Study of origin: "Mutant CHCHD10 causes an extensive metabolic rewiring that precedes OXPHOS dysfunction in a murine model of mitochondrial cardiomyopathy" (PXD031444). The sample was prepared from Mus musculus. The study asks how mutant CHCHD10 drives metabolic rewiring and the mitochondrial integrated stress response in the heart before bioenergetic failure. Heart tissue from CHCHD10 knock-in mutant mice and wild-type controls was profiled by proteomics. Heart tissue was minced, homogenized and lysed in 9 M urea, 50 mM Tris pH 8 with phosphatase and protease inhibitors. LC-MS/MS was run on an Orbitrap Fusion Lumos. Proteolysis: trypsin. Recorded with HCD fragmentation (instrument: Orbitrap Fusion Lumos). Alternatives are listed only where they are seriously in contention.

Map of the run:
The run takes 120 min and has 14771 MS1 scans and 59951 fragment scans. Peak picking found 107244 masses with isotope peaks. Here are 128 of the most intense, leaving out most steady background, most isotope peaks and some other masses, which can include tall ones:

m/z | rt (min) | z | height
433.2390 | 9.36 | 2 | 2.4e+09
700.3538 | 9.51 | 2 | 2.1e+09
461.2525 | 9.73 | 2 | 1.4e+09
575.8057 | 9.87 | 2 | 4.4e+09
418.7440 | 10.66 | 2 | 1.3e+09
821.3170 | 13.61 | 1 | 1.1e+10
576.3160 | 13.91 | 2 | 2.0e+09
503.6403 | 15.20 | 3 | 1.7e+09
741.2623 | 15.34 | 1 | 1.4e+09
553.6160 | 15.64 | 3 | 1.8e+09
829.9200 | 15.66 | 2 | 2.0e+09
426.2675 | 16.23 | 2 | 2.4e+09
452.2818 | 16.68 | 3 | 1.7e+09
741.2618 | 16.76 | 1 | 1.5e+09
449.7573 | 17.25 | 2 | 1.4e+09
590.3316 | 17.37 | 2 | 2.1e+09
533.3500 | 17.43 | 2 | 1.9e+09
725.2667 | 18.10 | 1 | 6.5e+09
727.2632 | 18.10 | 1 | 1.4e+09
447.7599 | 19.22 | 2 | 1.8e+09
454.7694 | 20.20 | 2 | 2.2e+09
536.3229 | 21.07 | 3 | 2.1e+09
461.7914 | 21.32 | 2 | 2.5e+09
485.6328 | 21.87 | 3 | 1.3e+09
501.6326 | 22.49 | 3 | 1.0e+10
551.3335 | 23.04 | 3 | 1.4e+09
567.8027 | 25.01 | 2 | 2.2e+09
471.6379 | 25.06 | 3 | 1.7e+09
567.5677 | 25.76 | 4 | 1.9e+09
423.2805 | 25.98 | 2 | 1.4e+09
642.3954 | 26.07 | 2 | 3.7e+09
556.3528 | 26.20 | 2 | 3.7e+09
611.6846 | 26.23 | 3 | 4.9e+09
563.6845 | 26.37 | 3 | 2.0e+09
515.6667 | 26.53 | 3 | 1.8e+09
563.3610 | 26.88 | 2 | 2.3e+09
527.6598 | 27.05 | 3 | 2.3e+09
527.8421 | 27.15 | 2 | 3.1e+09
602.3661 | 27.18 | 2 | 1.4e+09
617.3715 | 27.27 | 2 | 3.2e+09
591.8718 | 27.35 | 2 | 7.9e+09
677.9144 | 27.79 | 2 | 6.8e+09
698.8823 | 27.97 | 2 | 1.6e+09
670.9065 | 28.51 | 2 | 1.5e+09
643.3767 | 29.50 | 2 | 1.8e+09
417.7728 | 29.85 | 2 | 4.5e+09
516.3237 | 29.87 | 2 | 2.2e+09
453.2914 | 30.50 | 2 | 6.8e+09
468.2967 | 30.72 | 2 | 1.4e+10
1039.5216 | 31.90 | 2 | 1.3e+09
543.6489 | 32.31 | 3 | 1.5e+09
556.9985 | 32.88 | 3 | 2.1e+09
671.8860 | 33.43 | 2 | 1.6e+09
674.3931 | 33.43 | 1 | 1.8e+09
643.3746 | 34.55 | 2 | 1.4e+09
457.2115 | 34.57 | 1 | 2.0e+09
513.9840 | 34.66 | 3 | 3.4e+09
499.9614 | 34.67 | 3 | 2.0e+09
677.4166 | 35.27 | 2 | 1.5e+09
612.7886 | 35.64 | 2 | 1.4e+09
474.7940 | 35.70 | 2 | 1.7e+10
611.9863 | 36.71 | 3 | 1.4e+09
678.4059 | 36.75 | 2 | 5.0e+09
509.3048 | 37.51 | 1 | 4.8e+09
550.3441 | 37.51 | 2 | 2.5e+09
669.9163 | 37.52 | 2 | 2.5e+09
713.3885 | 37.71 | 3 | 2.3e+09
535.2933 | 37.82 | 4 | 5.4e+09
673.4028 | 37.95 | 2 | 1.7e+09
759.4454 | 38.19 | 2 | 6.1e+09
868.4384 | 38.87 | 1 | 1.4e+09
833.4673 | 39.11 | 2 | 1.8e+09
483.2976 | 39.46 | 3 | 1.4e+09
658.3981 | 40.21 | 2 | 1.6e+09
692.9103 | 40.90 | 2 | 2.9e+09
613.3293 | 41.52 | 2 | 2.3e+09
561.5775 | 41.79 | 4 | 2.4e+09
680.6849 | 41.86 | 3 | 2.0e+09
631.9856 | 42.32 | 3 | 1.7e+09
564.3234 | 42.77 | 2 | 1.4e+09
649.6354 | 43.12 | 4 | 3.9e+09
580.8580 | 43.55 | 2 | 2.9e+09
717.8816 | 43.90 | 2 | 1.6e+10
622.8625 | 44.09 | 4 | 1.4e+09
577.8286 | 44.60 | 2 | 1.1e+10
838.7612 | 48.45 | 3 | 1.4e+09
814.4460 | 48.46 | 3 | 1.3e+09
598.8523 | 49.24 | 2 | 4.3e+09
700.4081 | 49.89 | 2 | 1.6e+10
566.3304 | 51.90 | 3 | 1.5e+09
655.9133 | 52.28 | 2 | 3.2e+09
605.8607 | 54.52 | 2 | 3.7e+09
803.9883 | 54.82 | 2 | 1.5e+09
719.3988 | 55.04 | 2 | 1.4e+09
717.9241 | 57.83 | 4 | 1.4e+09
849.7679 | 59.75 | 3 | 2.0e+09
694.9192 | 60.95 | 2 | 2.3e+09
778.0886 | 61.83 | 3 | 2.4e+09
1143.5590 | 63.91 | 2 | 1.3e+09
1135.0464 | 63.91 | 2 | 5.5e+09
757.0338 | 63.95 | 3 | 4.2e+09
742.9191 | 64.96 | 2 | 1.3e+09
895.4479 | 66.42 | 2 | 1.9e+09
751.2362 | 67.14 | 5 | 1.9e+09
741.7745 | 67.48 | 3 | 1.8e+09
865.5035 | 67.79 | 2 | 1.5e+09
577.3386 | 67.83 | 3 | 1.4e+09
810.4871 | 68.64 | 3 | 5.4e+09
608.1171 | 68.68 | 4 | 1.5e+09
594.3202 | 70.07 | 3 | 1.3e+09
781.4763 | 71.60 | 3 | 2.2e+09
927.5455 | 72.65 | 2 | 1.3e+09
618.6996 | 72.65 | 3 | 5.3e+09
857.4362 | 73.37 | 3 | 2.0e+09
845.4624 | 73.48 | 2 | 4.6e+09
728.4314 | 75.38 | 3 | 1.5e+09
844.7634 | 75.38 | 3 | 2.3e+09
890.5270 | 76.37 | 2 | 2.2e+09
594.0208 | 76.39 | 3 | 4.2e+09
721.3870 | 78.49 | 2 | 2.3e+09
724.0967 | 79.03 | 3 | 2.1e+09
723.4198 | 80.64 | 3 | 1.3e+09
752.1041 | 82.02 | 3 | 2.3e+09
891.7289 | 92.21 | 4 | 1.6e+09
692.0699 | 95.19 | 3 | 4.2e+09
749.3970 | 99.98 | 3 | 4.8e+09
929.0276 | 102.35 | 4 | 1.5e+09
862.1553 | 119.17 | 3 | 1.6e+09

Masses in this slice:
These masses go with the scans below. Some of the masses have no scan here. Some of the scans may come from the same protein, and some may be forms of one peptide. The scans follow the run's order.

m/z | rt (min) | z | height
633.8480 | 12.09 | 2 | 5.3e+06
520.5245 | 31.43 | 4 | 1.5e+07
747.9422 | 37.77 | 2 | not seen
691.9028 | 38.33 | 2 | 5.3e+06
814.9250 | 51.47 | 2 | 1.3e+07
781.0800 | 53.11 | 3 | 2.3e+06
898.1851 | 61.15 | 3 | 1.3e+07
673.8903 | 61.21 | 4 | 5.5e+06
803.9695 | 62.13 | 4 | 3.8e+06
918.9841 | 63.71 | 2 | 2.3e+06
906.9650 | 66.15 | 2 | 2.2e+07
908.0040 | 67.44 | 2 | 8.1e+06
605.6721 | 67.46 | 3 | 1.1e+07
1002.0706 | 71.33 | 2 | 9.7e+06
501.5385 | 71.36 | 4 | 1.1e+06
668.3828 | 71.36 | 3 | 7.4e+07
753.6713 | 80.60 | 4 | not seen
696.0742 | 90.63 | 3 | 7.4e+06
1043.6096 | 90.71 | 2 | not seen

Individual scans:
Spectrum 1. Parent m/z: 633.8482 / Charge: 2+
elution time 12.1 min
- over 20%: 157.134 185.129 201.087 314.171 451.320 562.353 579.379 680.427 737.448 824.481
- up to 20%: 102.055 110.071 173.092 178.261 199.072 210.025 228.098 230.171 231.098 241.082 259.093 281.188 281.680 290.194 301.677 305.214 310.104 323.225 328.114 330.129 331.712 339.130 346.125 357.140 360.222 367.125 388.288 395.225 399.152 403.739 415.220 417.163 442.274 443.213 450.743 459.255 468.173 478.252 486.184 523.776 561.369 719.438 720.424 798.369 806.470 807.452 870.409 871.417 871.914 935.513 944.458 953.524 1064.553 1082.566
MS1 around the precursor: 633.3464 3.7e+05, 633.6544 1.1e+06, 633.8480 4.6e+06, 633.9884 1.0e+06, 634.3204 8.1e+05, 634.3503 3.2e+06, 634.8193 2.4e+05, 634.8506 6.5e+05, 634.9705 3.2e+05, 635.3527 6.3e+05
First choice: LAEESGTQK(+304.21)
Conf.: 99%
Runners-up: none
From: Titin (Ttn, A2ASS6)
Ions assigned: 102.06 is immonium E | 157.13 is a2 | 173.09 is AE-CO internal | 185.13 is b2 | 201.09 is AE internal | 231.10 is EE-CO internal | 241.08 is EE-H2O internal | 259.09 is EE internal | 305.21 is tag ion | 314.17 is b3 | 328.11 is EES-H2O internal | 330.13 is AEE internal | 346.13 is EES internal | 360.22 is y4-H2O^2 | 403.74 is y5-H2O^2 | 415.22 is a4 | 417.16 is AEES internal | 443.21 is b4 | 451.32 is y1 | 561.37 is y2-H2O | 562.35 is y2-NH3 | 579.38 is y2 | 680.43 is y3 | 719.44 is y4-H2O | 720.42 is y4-NH3 | 737.45 is y4 | 798.37 is b8-H2O | 806.47 is y5-H2O | 807.45 is y5-NH3 | 824.48 is y5 | 935.51 is y6-H2O | 953.52 is y6 | 1064.55 is y7-H2O | 1082.57 is y7

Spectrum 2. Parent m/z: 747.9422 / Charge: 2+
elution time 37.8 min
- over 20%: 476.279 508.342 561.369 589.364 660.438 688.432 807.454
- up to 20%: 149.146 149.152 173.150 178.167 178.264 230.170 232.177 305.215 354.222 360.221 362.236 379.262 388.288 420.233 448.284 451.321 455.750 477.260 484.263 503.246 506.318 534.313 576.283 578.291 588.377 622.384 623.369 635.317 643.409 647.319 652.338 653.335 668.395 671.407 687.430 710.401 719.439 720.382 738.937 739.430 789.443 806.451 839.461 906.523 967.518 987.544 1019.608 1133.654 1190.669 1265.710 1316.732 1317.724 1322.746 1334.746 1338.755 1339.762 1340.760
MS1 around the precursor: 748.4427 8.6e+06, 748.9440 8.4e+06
First choice: (+304.21)-GNLVPSDGK(+304.21)
Conf.: 99%
Runners-up: none
From: Titin (Ttn, A2ASS6)
Ions assigned: 305.22 is tag ion | 362.24 is b1 | 448.28 is a2 | 451.32 is y1 | 476.28 is b2 | 508.34 is y2 | 561.37 is a3 | 589.36 is b3 | 623.37 is y3 | 660.44 is a4 | 671.41 is b4-NH3 | 688.43 is b4 | 710.40 is y4 | 738.94 is p-H2O^2 | 739.43 is p-NH3^2 | 789.44 is y5-H2O | 807.45 is y5 | 906.52 is y6 | 987.54 is b7 | 1019.61 is y7 | 1133.65 is y8

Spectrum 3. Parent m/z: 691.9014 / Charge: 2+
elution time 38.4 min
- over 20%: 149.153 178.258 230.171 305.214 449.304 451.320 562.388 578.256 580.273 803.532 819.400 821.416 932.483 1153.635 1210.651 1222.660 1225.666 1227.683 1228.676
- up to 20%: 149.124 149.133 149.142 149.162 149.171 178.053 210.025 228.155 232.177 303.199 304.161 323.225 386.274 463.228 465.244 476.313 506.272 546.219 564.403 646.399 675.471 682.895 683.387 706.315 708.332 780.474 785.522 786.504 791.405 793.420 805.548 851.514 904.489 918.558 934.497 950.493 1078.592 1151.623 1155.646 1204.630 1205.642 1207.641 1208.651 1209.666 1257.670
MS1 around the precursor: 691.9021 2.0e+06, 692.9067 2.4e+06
First choice: ILM(+15.99)ASADTLK(+304.21)
Conf.: 25%
Runners-up: none
From: Titin (Ttn, A2ASS6), if the peptide is right
Ions assigned: 305.21 is tag ion | 451.32 is y1 | 564.40 is y2 | 682.90 is p-H2O^2 | 683.39 is p-NH3^2 | 780.47 is y4 | 819.40 is b8 | 851.51 is y5 | 932.48 is b9

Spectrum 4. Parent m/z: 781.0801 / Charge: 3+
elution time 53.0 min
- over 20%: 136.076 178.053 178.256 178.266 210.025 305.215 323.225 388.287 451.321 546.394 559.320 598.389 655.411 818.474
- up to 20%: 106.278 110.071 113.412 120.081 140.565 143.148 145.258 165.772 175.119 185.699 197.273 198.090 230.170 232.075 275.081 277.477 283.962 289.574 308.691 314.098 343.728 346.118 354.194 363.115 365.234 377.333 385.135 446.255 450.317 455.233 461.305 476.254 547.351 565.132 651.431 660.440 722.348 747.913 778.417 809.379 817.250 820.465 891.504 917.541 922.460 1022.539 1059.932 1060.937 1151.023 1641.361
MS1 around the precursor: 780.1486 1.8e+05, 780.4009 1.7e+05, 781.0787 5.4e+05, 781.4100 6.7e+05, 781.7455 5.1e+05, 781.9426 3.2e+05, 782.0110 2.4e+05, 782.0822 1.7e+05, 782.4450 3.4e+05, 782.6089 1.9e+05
First choice: IK(+304.21)NC(+57.02)AMADESVYGFK(+304.21)
Conf.: 99%
Runners-up: none
From: Titin (Ttn, A2ASS6)
Ions assigned: 120.08 is immonium F | 136.08 is immonium Y | 232.08 is C(+57.02)A internal | 275.08 is NC(+57.02) internal | 305.22 is tag ion | 346.12 is NC(+57.02)A internal | 363.12 is C(+57.02)AM internal | 446.26 is b5^2 | 451.32 is y1 | 546.39 is b2 | 547.35 is K(+304.21)N internal | 598.39 is y2 | 655.41 is y3 | 660.44 is b3 | 778.42 is K(+304.21)NC(+57.02)A internal | 818.47 is y4 | 820.47 is b4 | 891.50 is b5 | 917.54 is y5 | 1022.54 is b6

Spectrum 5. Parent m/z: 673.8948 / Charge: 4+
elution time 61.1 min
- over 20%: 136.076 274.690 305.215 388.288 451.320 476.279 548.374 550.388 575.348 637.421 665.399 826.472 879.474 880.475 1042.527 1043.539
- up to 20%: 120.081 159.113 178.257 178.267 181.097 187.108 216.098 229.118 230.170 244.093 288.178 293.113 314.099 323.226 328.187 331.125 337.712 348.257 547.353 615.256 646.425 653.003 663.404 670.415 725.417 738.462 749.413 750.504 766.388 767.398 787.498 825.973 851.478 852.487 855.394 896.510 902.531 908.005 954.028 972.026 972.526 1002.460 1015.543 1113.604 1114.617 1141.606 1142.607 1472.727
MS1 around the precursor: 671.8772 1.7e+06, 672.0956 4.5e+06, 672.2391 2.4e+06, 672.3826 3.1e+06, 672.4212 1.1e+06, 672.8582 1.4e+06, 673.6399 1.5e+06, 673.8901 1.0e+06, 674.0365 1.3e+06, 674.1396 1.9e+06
First choice: (+304.21)-NGVVLDSNDK(+304.21)YEISVK(+304.21)
Conf.: 90%
Runners-up: none
From: Titin (Ttn, A2ASS6)
Ions assigned: 136.08 is immonium Y | 305.22 is tag ion | 328.19 is VLD internal | 451.32 is y1 | 476.28 is b2 | 547.35 is a3 | 550.39 is y2 | 575.35 is b3 | 637.42 is y3 | 725.42 is K(+304.21)YE internal | 749.41 is SNDK(+304.21) internal | 750.50 is y4 | 787.50 is b5 | 825.97 is b10^2 | 902.53 is b6 | 972.03 is b12^2 | 972.53 is b7-NH3

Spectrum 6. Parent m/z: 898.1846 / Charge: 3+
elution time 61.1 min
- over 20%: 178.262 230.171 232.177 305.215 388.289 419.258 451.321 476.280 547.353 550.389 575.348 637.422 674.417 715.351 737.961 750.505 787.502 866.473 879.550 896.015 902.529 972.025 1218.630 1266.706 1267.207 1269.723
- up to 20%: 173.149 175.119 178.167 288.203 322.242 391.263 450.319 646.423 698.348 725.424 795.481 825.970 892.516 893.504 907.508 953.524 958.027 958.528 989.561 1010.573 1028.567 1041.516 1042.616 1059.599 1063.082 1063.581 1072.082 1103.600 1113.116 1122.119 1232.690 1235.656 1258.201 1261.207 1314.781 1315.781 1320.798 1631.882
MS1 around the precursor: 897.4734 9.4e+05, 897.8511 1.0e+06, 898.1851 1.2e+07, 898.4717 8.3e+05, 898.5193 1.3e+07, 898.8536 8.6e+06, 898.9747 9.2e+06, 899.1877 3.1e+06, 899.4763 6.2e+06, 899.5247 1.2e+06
Same neutral mass as scan 5, in a different charge state and at about the same time. Recurring here: scan 5's b5, b6, b10^2, b12^2, y1, y2, y3 and y4.
First choice: (+304.21)-NGVVLDSNDK(+304.21)YEISVK(+304.21)
Conf.: 99%
Runners-up: none
From: Titin (Ttn, A2ASS6)
Ions assigned: 305.22 is tag ion | 391.26 is a1 | 419.26 is b1 | 451.32 is y1 | 476.28 is b2 | 547.35 is a3 | 550.39 is y2 | 575.35 is b3 | 637.42 is y3 | 646.42 is a4 | 674.42 is b4 | 737.96 is y7^2 | 750.51 is y4 | 787.50 is b5 | 795.48 is y8^2 | 825.97 is b10^2 | 879.55 is y5 | 892.52 is p-NH3^3 | 896.02 is y10^2 | 902.53 is b6 | 907.51 is b11^2 | 953.52 is y11^2 | 972.03 is b12^2 | 989.56 is b7 | 1028.57 is b13^2 | 1042.62 is y6 | 1059.60 is y13^2 | 1063.08 is b14-H2O^2 | 1063.58 is b14-H2O^2 iso1 | 1072.08 is b14^2 | 1103.60 is b8 | 1218.63 is b9

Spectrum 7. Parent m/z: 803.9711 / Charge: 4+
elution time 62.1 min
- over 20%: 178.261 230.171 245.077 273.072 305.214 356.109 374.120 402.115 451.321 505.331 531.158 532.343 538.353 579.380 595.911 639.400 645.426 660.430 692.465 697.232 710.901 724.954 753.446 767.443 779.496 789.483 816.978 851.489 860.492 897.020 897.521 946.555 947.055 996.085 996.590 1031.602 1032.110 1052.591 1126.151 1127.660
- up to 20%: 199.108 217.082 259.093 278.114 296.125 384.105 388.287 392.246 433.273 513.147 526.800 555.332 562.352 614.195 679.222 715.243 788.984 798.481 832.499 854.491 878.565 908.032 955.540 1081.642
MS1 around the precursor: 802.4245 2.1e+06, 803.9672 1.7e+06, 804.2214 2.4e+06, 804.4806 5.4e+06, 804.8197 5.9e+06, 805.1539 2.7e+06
First choice: (+304.21)-QVLLK(+304.21)EEQSEVVAVPTSQTSK(+304.21)
Conf.: 99%
Runners-up: none
From: Titin (Ttn, A2ASS6)
Ions assigned: 305.21 is tag ion | 433.27 is b1 | 451.32 is y1 | 526.80 is y7^2 | 532.34 is b2 | 538.35 is y2 | 595.91 is b5^2 | 639.40 is y3 | 645.43 is b3 | 660.43 is b6^2 | 724.95 is b7^2 | 788.98 is b8^2 | 789.48 is b8^2 iso1 | 832.50 is b9^2 | 854.49 is y5 | 897.02 is b10^2 | 897.52 is b10^2 iso1 | 946.56 is b11^2 | 947.06 is b11^2 iso1 | 955.54 is y6 | 996.09 is b12^2 | 996.59 is b12^2 iso1 | 1031.60 is b13^2 | 1032.11 is b13^2 iso1 | 1052.59 is y7

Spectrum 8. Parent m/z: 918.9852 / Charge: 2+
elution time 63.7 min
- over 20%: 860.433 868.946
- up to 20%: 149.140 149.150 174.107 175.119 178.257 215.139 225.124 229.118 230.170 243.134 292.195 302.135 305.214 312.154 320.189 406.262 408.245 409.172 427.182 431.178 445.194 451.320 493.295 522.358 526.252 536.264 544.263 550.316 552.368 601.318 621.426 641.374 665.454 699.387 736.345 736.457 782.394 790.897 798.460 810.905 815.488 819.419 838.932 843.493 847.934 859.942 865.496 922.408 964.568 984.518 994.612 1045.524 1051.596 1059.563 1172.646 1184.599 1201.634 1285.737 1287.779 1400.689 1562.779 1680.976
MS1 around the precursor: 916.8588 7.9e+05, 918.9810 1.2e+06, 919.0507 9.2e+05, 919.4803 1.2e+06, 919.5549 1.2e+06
First choice: EISDVEISVEDVAK(+304.21)
Conf.: 90%
Runners-up: none
From: Titin (Ttn, A2ASS6)
Ions assigned: 215.14 is a2 | 225.12 is b2-H2O | 243.13 is b2 | 305.21 is tag ion | 312.15 is b3-H2O | 427.18 is b4-H2O | 445.19 is b4 | 451.32 is y1 | 522.36 is y2 | 526.25 is b5-H2O | 544.26 is b5 | 621.43 is y3 | 736.46 is y4 | 865.50 is y5 | 964.57 is y6 | 1051.60 is y7

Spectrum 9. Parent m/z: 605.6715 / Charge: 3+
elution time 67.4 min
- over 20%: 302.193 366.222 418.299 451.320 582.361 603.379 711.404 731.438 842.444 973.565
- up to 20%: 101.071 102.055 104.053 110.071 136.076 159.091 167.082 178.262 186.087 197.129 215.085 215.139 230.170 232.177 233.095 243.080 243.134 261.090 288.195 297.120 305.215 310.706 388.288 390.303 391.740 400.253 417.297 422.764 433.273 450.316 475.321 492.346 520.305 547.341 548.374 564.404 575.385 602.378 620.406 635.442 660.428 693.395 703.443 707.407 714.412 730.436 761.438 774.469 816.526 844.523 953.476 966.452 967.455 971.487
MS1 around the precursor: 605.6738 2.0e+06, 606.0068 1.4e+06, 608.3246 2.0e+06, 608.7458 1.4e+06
First choice: (+304.21)-IGQQIEMEMK(+304.21)
Conf.: 99%
Runners-up: none
From: Titin (Ttn, A2ASS6)
Ions assigned: 101.07 is immonium Q | 102.06 is immonium E | 104.05 is immonium M | 186.09 is GQ internal | 215.14 is IE-CO internal | 233.10 is EM-CO internal | 243.08 is EM-H2O internal | 243.13 is IE internal | 261.09 is EM internal | 305.22 is tag ion | 390.30 is a1 | 418.30 is b1 | 451.32 is y1 | 475.32 is b2 | 575.39 is a3 | 582.36 is y2 | 603.38 is b3 | 693.40 is y3-H2O | 703.44 is a4 | 711.40 is y3 | 714.41 is b4-NH3 | 731.44 is b4 | 816.53 is a5 | 842.44 is y4 | 844.52 is b5 | 953.48 is y5-H2O | 971.49 is y5 | 973.57 is b6

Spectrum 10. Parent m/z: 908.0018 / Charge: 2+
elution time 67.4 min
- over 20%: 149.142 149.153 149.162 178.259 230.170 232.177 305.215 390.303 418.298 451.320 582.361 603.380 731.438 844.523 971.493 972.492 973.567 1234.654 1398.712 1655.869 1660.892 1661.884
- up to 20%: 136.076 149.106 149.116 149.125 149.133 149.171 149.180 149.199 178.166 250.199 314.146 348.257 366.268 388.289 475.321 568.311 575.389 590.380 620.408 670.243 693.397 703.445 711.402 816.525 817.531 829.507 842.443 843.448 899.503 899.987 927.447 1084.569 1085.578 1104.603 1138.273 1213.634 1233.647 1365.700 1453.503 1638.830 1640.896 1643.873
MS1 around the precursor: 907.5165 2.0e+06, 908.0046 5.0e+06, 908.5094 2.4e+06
Same neutral mass as scan 9, in a different charge state and at about the same time. The peaks in common include that scan's b4, b5, b6, y1, y2, y3, y4 and y5.
First choice: (+304.21)-IGQQIEMEMK(+304.21)
Conf.: 99%
Runners-up: none
From: Titin (Ttn, A2ASS6)
Ions assigned: 305.22 is tag ion | 314.15 is GQQ internal | 390.30 is a1 | 418.30 is b1 | 451.32 is y1 | 475.32 is b2 | 575.39 is a3 | 582.36 is y2 | 603.38 is b3 | 693.40 is y3-H2O | 703.45 is a4 | 711.40 is y3 | 731.44 is b4 | 816.53 is a5 | 842.44 is y4 | 843.45 is y4 iso1 | 844.52 is b5 | 971.49 is y5 | 972.49 is y5 iso1 | 973.57 is b6 | 1084.57 is y6 | 1085.58 is y6 iso1 | 1104.60 is b7 | 1233.65 is b8 | 1234.65 is b8 iso1

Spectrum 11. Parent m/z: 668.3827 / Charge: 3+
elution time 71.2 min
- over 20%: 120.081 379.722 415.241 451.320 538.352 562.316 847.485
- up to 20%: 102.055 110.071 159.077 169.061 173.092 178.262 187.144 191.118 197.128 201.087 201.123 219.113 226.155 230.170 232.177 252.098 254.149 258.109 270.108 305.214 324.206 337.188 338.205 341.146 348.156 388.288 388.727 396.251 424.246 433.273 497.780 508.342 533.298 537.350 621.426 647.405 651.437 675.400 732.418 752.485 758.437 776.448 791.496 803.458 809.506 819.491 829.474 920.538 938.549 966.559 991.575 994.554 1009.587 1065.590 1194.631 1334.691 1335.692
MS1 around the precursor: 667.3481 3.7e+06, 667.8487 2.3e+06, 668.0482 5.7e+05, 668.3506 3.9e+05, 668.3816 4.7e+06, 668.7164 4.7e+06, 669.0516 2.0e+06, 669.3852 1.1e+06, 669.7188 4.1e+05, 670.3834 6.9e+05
First choice: (+304.21)-QEITAFAEGTISK(+304.21)
Conf.: 99%
Runners-up: none
From: Titin (Ttn, A2ASS6)
Ions assigned: 102.06 is immonium E | 120.08 is immonium F | 159.08 is GT internal | 173.09 is TA internal | 191.12 is AF-CO internal | 201.09 is AE internal | 201.12 is IS internal | 219.11 is AF internal | 258.11 is AEG internal | 305.21 is tag ion | 348.16 is FAE internal | 396.25 is y5-H2O^2 | 433.27 is b1 | 451.32 is y1 | 538.35 is y2 | 562.32 is b2 | 647.41 is a3 | 651.44 is y3 | 675.40 is b3 | 752.49 is y4 | 758.44 is b4-H2O | 776.45 is b4 | 791.50 is y5-H2O | 809.51 is y5 | 819.49 is a5 | 829.47 is b5-H2O | 847.49 is b5 | 920.54 is y6-H2O | 938.55 is y6 | 966.56 is a6 | 991.58 is y7-H2O | 994.55 is b6 | 1009.59 is y7 | 1065.59 is b7 | 1194.63 is b8 | 1334.69 is b10-H2O | 1335.69 is b10-H2O iso1

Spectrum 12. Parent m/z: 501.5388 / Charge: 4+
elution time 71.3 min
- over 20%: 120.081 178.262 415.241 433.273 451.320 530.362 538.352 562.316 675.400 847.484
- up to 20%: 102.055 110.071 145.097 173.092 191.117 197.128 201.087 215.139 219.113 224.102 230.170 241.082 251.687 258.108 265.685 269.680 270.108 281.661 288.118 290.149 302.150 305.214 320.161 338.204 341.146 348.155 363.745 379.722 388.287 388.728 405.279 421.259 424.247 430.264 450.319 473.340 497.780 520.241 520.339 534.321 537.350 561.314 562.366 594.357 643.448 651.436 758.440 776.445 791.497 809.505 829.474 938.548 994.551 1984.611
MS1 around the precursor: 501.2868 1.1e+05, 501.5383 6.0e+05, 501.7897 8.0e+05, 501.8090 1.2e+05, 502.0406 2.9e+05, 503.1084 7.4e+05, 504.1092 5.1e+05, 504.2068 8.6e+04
The same neutral mass as scan 11, at another charge and at about the same time. Shared peaks include that scan's b4, b5, b6, y1, y2, y3, y5 and y6.
First choice: (+304.21)-QEITAFAEGTISK(+304.21)
Conf.: 99%
Runners-up: none
From: Titin (Ttn, A2ASS6)
Ions assigned: 102.06 is immonium E | 120.08 is immonium F | 145.10 is TA-CO internal | 173.09 is TA internal | 191.12 is AF-CO internal | 197.13 is IT-H2O internal | 201.09 is AE internal | 215.14 is IT internal | 219.11 is AF internal | 258.11 is AEG internal | 269.68 is y2^2 | 270.11 is EGT-H2O internal | 288.12 is EGT internal | 290.15 is AFA internal | 302.15 is TAF-H2O internal | 305.21 is tag ion | 320.16 is TAF internal | 348.16 is FAE internal | 405.28 is a1 | 433.27 is b1 | 451.32 is y1 | 520.34 is y2-H2O | 534.32 is a2 | 538.35 is y2 | 562.32 is b2 | 651.44 is y3 | 675.40 is b3 | 758.44 is b4-H2O | 776.45 is b4 | 791.50 is y5-H2O | 809.51 is y5 | 829.47 is b5-H2O | 847.48 is b5 | 938.55 is y6 | 994.55 is b6

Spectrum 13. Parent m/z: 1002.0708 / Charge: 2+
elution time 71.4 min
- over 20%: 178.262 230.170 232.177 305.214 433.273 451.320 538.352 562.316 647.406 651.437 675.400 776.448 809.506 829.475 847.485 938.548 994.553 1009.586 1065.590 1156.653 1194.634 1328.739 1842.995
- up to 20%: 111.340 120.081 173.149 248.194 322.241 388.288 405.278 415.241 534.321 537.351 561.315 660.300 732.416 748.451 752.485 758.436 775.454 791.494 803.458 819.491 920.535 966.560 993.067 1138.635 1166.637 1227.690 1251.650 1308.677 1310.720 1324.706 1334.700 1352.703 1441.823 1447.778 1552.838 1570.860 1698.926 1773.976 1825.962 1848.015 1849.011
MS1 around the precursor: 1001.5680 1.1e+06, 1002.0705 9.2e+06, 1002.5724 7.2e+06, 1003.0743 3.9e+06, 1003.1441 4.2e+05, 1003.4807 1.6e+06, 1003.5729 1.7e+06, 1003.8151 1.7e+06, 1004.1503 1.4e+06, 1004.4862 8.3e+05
Same neutral mass as scan 11, in a different charge state and at about the same time. Shared peaks include scan 11's b8, y1, y2, y3, y4, y5, y6 and y7.
First choice: (+304.21)-QEITAFAEGTISK(+304.21)
Conf.: 99%
Runners-up: none
From: Titin (Ttn, A2ASS6)
Ions assigned: 120.08 is immonium F | 305.21 is tag ion | 405.28 is a1 | 433.27 is b1 | 451.32 is y1 | 534.32 is a2 | 538.35 is y2 | 562.32 is b2 | 647.41 is a3 | 651.44 is y3 | 675.40 is b3 | 748.45 is a4 | 752.49 is y4 | 758.44 is b4-H2O | 776.45 is b4 | 791.49 is y5-H2O | 809.51 is y5 | 819.49 is a5 | 829.48 is b5-H2O | 847.49 is b5 | 920.54 is y6-H2O | 938.55 is y6 | 966.56 is a6 | 993.07 is p-H2O^2 | 994.55 is b6 | 1009.59 is y7 | 1065.59 is b7 | 1138.64 is y8-H2O | 1156.65 is y8 | 1166.64 is a8 | 1194.63 is b8 | 1227.69 is y9 | 1251.65 is b9 | 1310.72 is y10-H2O | 1324.71 is a10 | 1328.74 is y10 | 1334.70 is b10-H2O | 1352.70 is b10 | 1441.82 is y11 | 1447.78 is b11-H2O | 1570.86 is y12

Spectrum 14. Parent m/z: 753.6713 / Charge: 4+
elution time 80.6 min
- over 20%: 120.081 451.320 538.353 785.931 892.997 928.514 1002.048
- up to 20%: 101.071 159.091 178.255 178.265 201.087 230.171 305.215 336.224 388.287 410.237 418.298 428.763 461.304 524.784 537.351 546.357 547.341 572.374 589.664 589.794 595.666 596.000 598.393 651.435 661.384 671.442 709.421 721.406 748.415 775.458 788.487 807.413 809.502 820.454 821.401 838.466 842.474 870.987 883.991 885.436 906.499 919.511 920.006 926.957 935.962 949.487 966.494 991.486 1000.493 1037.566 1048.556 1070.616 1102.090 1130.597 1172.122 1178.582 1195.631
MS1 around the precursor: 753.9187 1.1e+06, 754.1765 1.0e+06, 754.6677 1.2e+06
Relative to scan 13, this peptide measures about 1008.53 Da heavier. The peaks in common include that scan's y1, y2, y3 and y5.
First choice: (+304.21)-GPLVQGVDSRQEITAFAEGTISK(+304.21)
Conf.: 99%
Runners-up: none
From: Titin (Ttn, A2ASS6)
Ions assigned: 101.07 is immonium Q | 120.08 is immonium F | 201.09 is AE internal | 305.22 is tag ion | 451.32 is y1 | 538.35 is y2 | 572.37 is b3 | 651.44 is y3 | 671.44 is b4 | 721.41 is b11^2 | 785.93 is b12^2 | 809.50 is y5 | 842.47 is b13^2 | 883.99 is b14-H2O^2 | 893.00 is b14^2 | 919.51 is b15-H2O^2 | 920.01 is b15-NH3^2 | 928.51 is b15^2 | 1002.05 is b16^2 | 1037.57 is b17^2 | 1070.62 is b8 | 1102.09 is b18^2 | 1130.60 is b19^2 | 1172.12 is b20-H2O^2

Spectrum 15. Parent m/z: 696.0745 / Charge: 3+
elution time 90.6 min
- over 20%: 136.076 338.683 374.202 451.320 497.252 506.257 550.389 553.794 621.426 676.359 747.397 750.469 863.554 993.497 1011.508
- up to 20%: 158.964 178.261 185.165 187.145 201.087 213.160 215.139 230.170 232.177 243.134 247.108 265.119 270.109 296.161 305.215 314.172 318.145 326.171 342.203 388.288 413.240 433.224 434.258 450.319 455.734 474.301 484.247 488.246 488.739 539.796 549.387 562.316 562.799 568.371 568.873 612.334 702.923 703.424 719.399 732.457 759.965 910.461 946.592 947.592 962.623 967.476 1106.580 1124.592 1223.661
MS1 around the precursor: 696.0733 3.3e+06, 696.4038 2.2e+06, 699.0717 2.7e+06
First choice: (+304.21)-EQNAYTLVIEAVK(+304.21)
Conf.: 99%
Runners-up: none
From: Titin (Ttn, A2ASS6)
Ions assigned: 136.08 is immonium Y | 185.17 is LV-CO internal | 187.15 is TL-CO internal | 201.09 is EA internal | 213.16 is LV internal | 215.14 is TL internal | 243.13 is IE internal | 247.11 is YT-H2O internal | 265.12 is YT internal | 296.16 is IEA-H2O internal | 305.22 is tag ion | 314.17 is IEA internal | 342.20 is VIE internal | 413.24 is VIEA internal | 434.26 is b1 | 451.32 is y1 | 550.39 is y2 | 562.32 is b2 | 621.43 is y3 | 676.36 is b3 | 719.40 is a4 | 732.46 is y4-H2O | 747.40 is b4 | 750.47 is y4 | 863.55 is y5 | 910.46 is b5 | 962.62 is y6 | 993.50 is b6-H2O | 1011.51 is b6 | 1106.58 is b7-H2O | 1124.59 is b7 | 1223.66 is b8

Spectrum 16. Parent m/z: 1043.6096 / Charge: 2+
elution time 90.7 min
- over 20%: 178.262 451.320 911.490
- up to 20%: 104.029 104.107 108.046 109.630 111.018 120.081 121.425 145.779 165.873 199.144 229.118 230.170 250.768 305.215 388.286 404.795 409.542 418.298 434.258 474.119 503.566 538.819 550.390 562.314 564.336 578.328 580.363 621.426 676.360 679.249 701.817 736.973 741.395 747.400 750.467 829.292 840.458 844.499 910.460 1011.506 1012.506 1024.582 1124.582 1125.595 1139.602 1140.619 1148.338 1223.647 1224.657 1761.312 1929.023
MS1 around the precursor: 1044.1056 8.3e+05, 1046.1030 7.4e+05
The same neutral mass as scan 15, at another charge and at about the same time. Shared peaks include scan 15's b5, b6, b7, b8, y1, y2, y3 and y4.
First choice: (+304.21)-EQNAYTLVIEAVK(+304.21)
Conf.: 99%
Runners-up: none
From: Titin (Ttn, A2ASS6)
Ions assigned: 305.22 is tag ion | 434.26 is b1 | 451.32 is y1 | 550.39 is y2 | 562.31 is b2 | 580.36 is y8-NH3^2 | 621.43 is y3 | 676.36 is b3 | 747.40 is b4 | 750.47 is y4 | 910.46 is b5 | 1011.51 is b6 | 1124.58 is b7 | 1223.65 is b8

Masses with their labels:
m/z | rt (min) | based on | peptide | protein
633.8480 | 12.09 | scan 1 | LAEESGTQK(+304.21) | Ttn
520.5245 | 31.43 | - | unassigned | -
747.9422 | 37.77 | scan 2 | (+304.21)-GNLVPSDGK(+304.21) | Ttn
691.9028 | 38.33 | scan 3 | ILM(+15.99)ASADTLK(+304.21) (only a guess) | Ttn, if the peptide is right
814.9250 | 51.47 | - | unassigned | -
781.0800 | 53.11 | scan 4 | IK(+304.21)NC(+57.02)AMADESVYGFK(+304.21) | Ttn
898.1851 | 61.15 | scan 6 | (+304.21)-NGVVLDSNDK(+304.21)YEISVK(+304.21) | Ttn
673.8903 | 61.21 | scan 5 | (+304.21)-NGVVLDSNDK(+304.21)YEISVK(+304.21) | Ttn
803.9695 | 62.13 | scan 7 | (+304.21)-QVLLK(+304.21)EEQSEVVAVPTSQTSK(+304.21) | Ttn
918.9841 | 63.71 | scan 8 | EISDVEISVEDVAK(+304.21) | Ttn
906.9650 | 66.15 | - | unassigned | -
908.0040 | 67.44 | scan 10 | (+304.21)-IGQQIEMEMK(+304.21) | Ttn
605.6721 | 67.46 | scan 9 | (+304.21)-IGQQIEMEMK(+304.21) | Ttn
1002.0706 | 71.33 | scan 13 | (+304.21)-QEITAFAEGTISK(+304.21) | Ttn
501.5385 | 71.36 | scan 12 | (+304.21)-QEITAFAEGTISK(+304.21) | Ttn
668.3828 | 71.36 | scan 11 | (+304.21)-QEITAFAEGTISK(+304.21) | Ttn
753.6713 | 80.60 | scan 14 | (+304.21)-GPLVQGVDSRQEITAFAEGTISK(+304.21) | Ttn
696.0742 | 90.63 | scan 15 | (+304.21)-EQNAYTLVIEAVK(+304.21) | Ttn
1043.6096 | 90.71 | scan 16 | (+304.21)-EQNAYTLVIEAVK(+304.21) | Ttn

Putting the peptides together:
- Scans 1, 2, 4, 5, 6, 7, 8, 9, 10, 11, 12, 13, 14, 15 and 16: 10 peptides of Titin (Ttn, A2ASS6). These scans cover residues 2749-2764, 2772-2786, 3450-3459, 3514-3527, 3746-3768, 4002-4022, 4224-4232, 4286-4294 and 4300-4312 of its 35213 residues. Scan 3 may belong here too.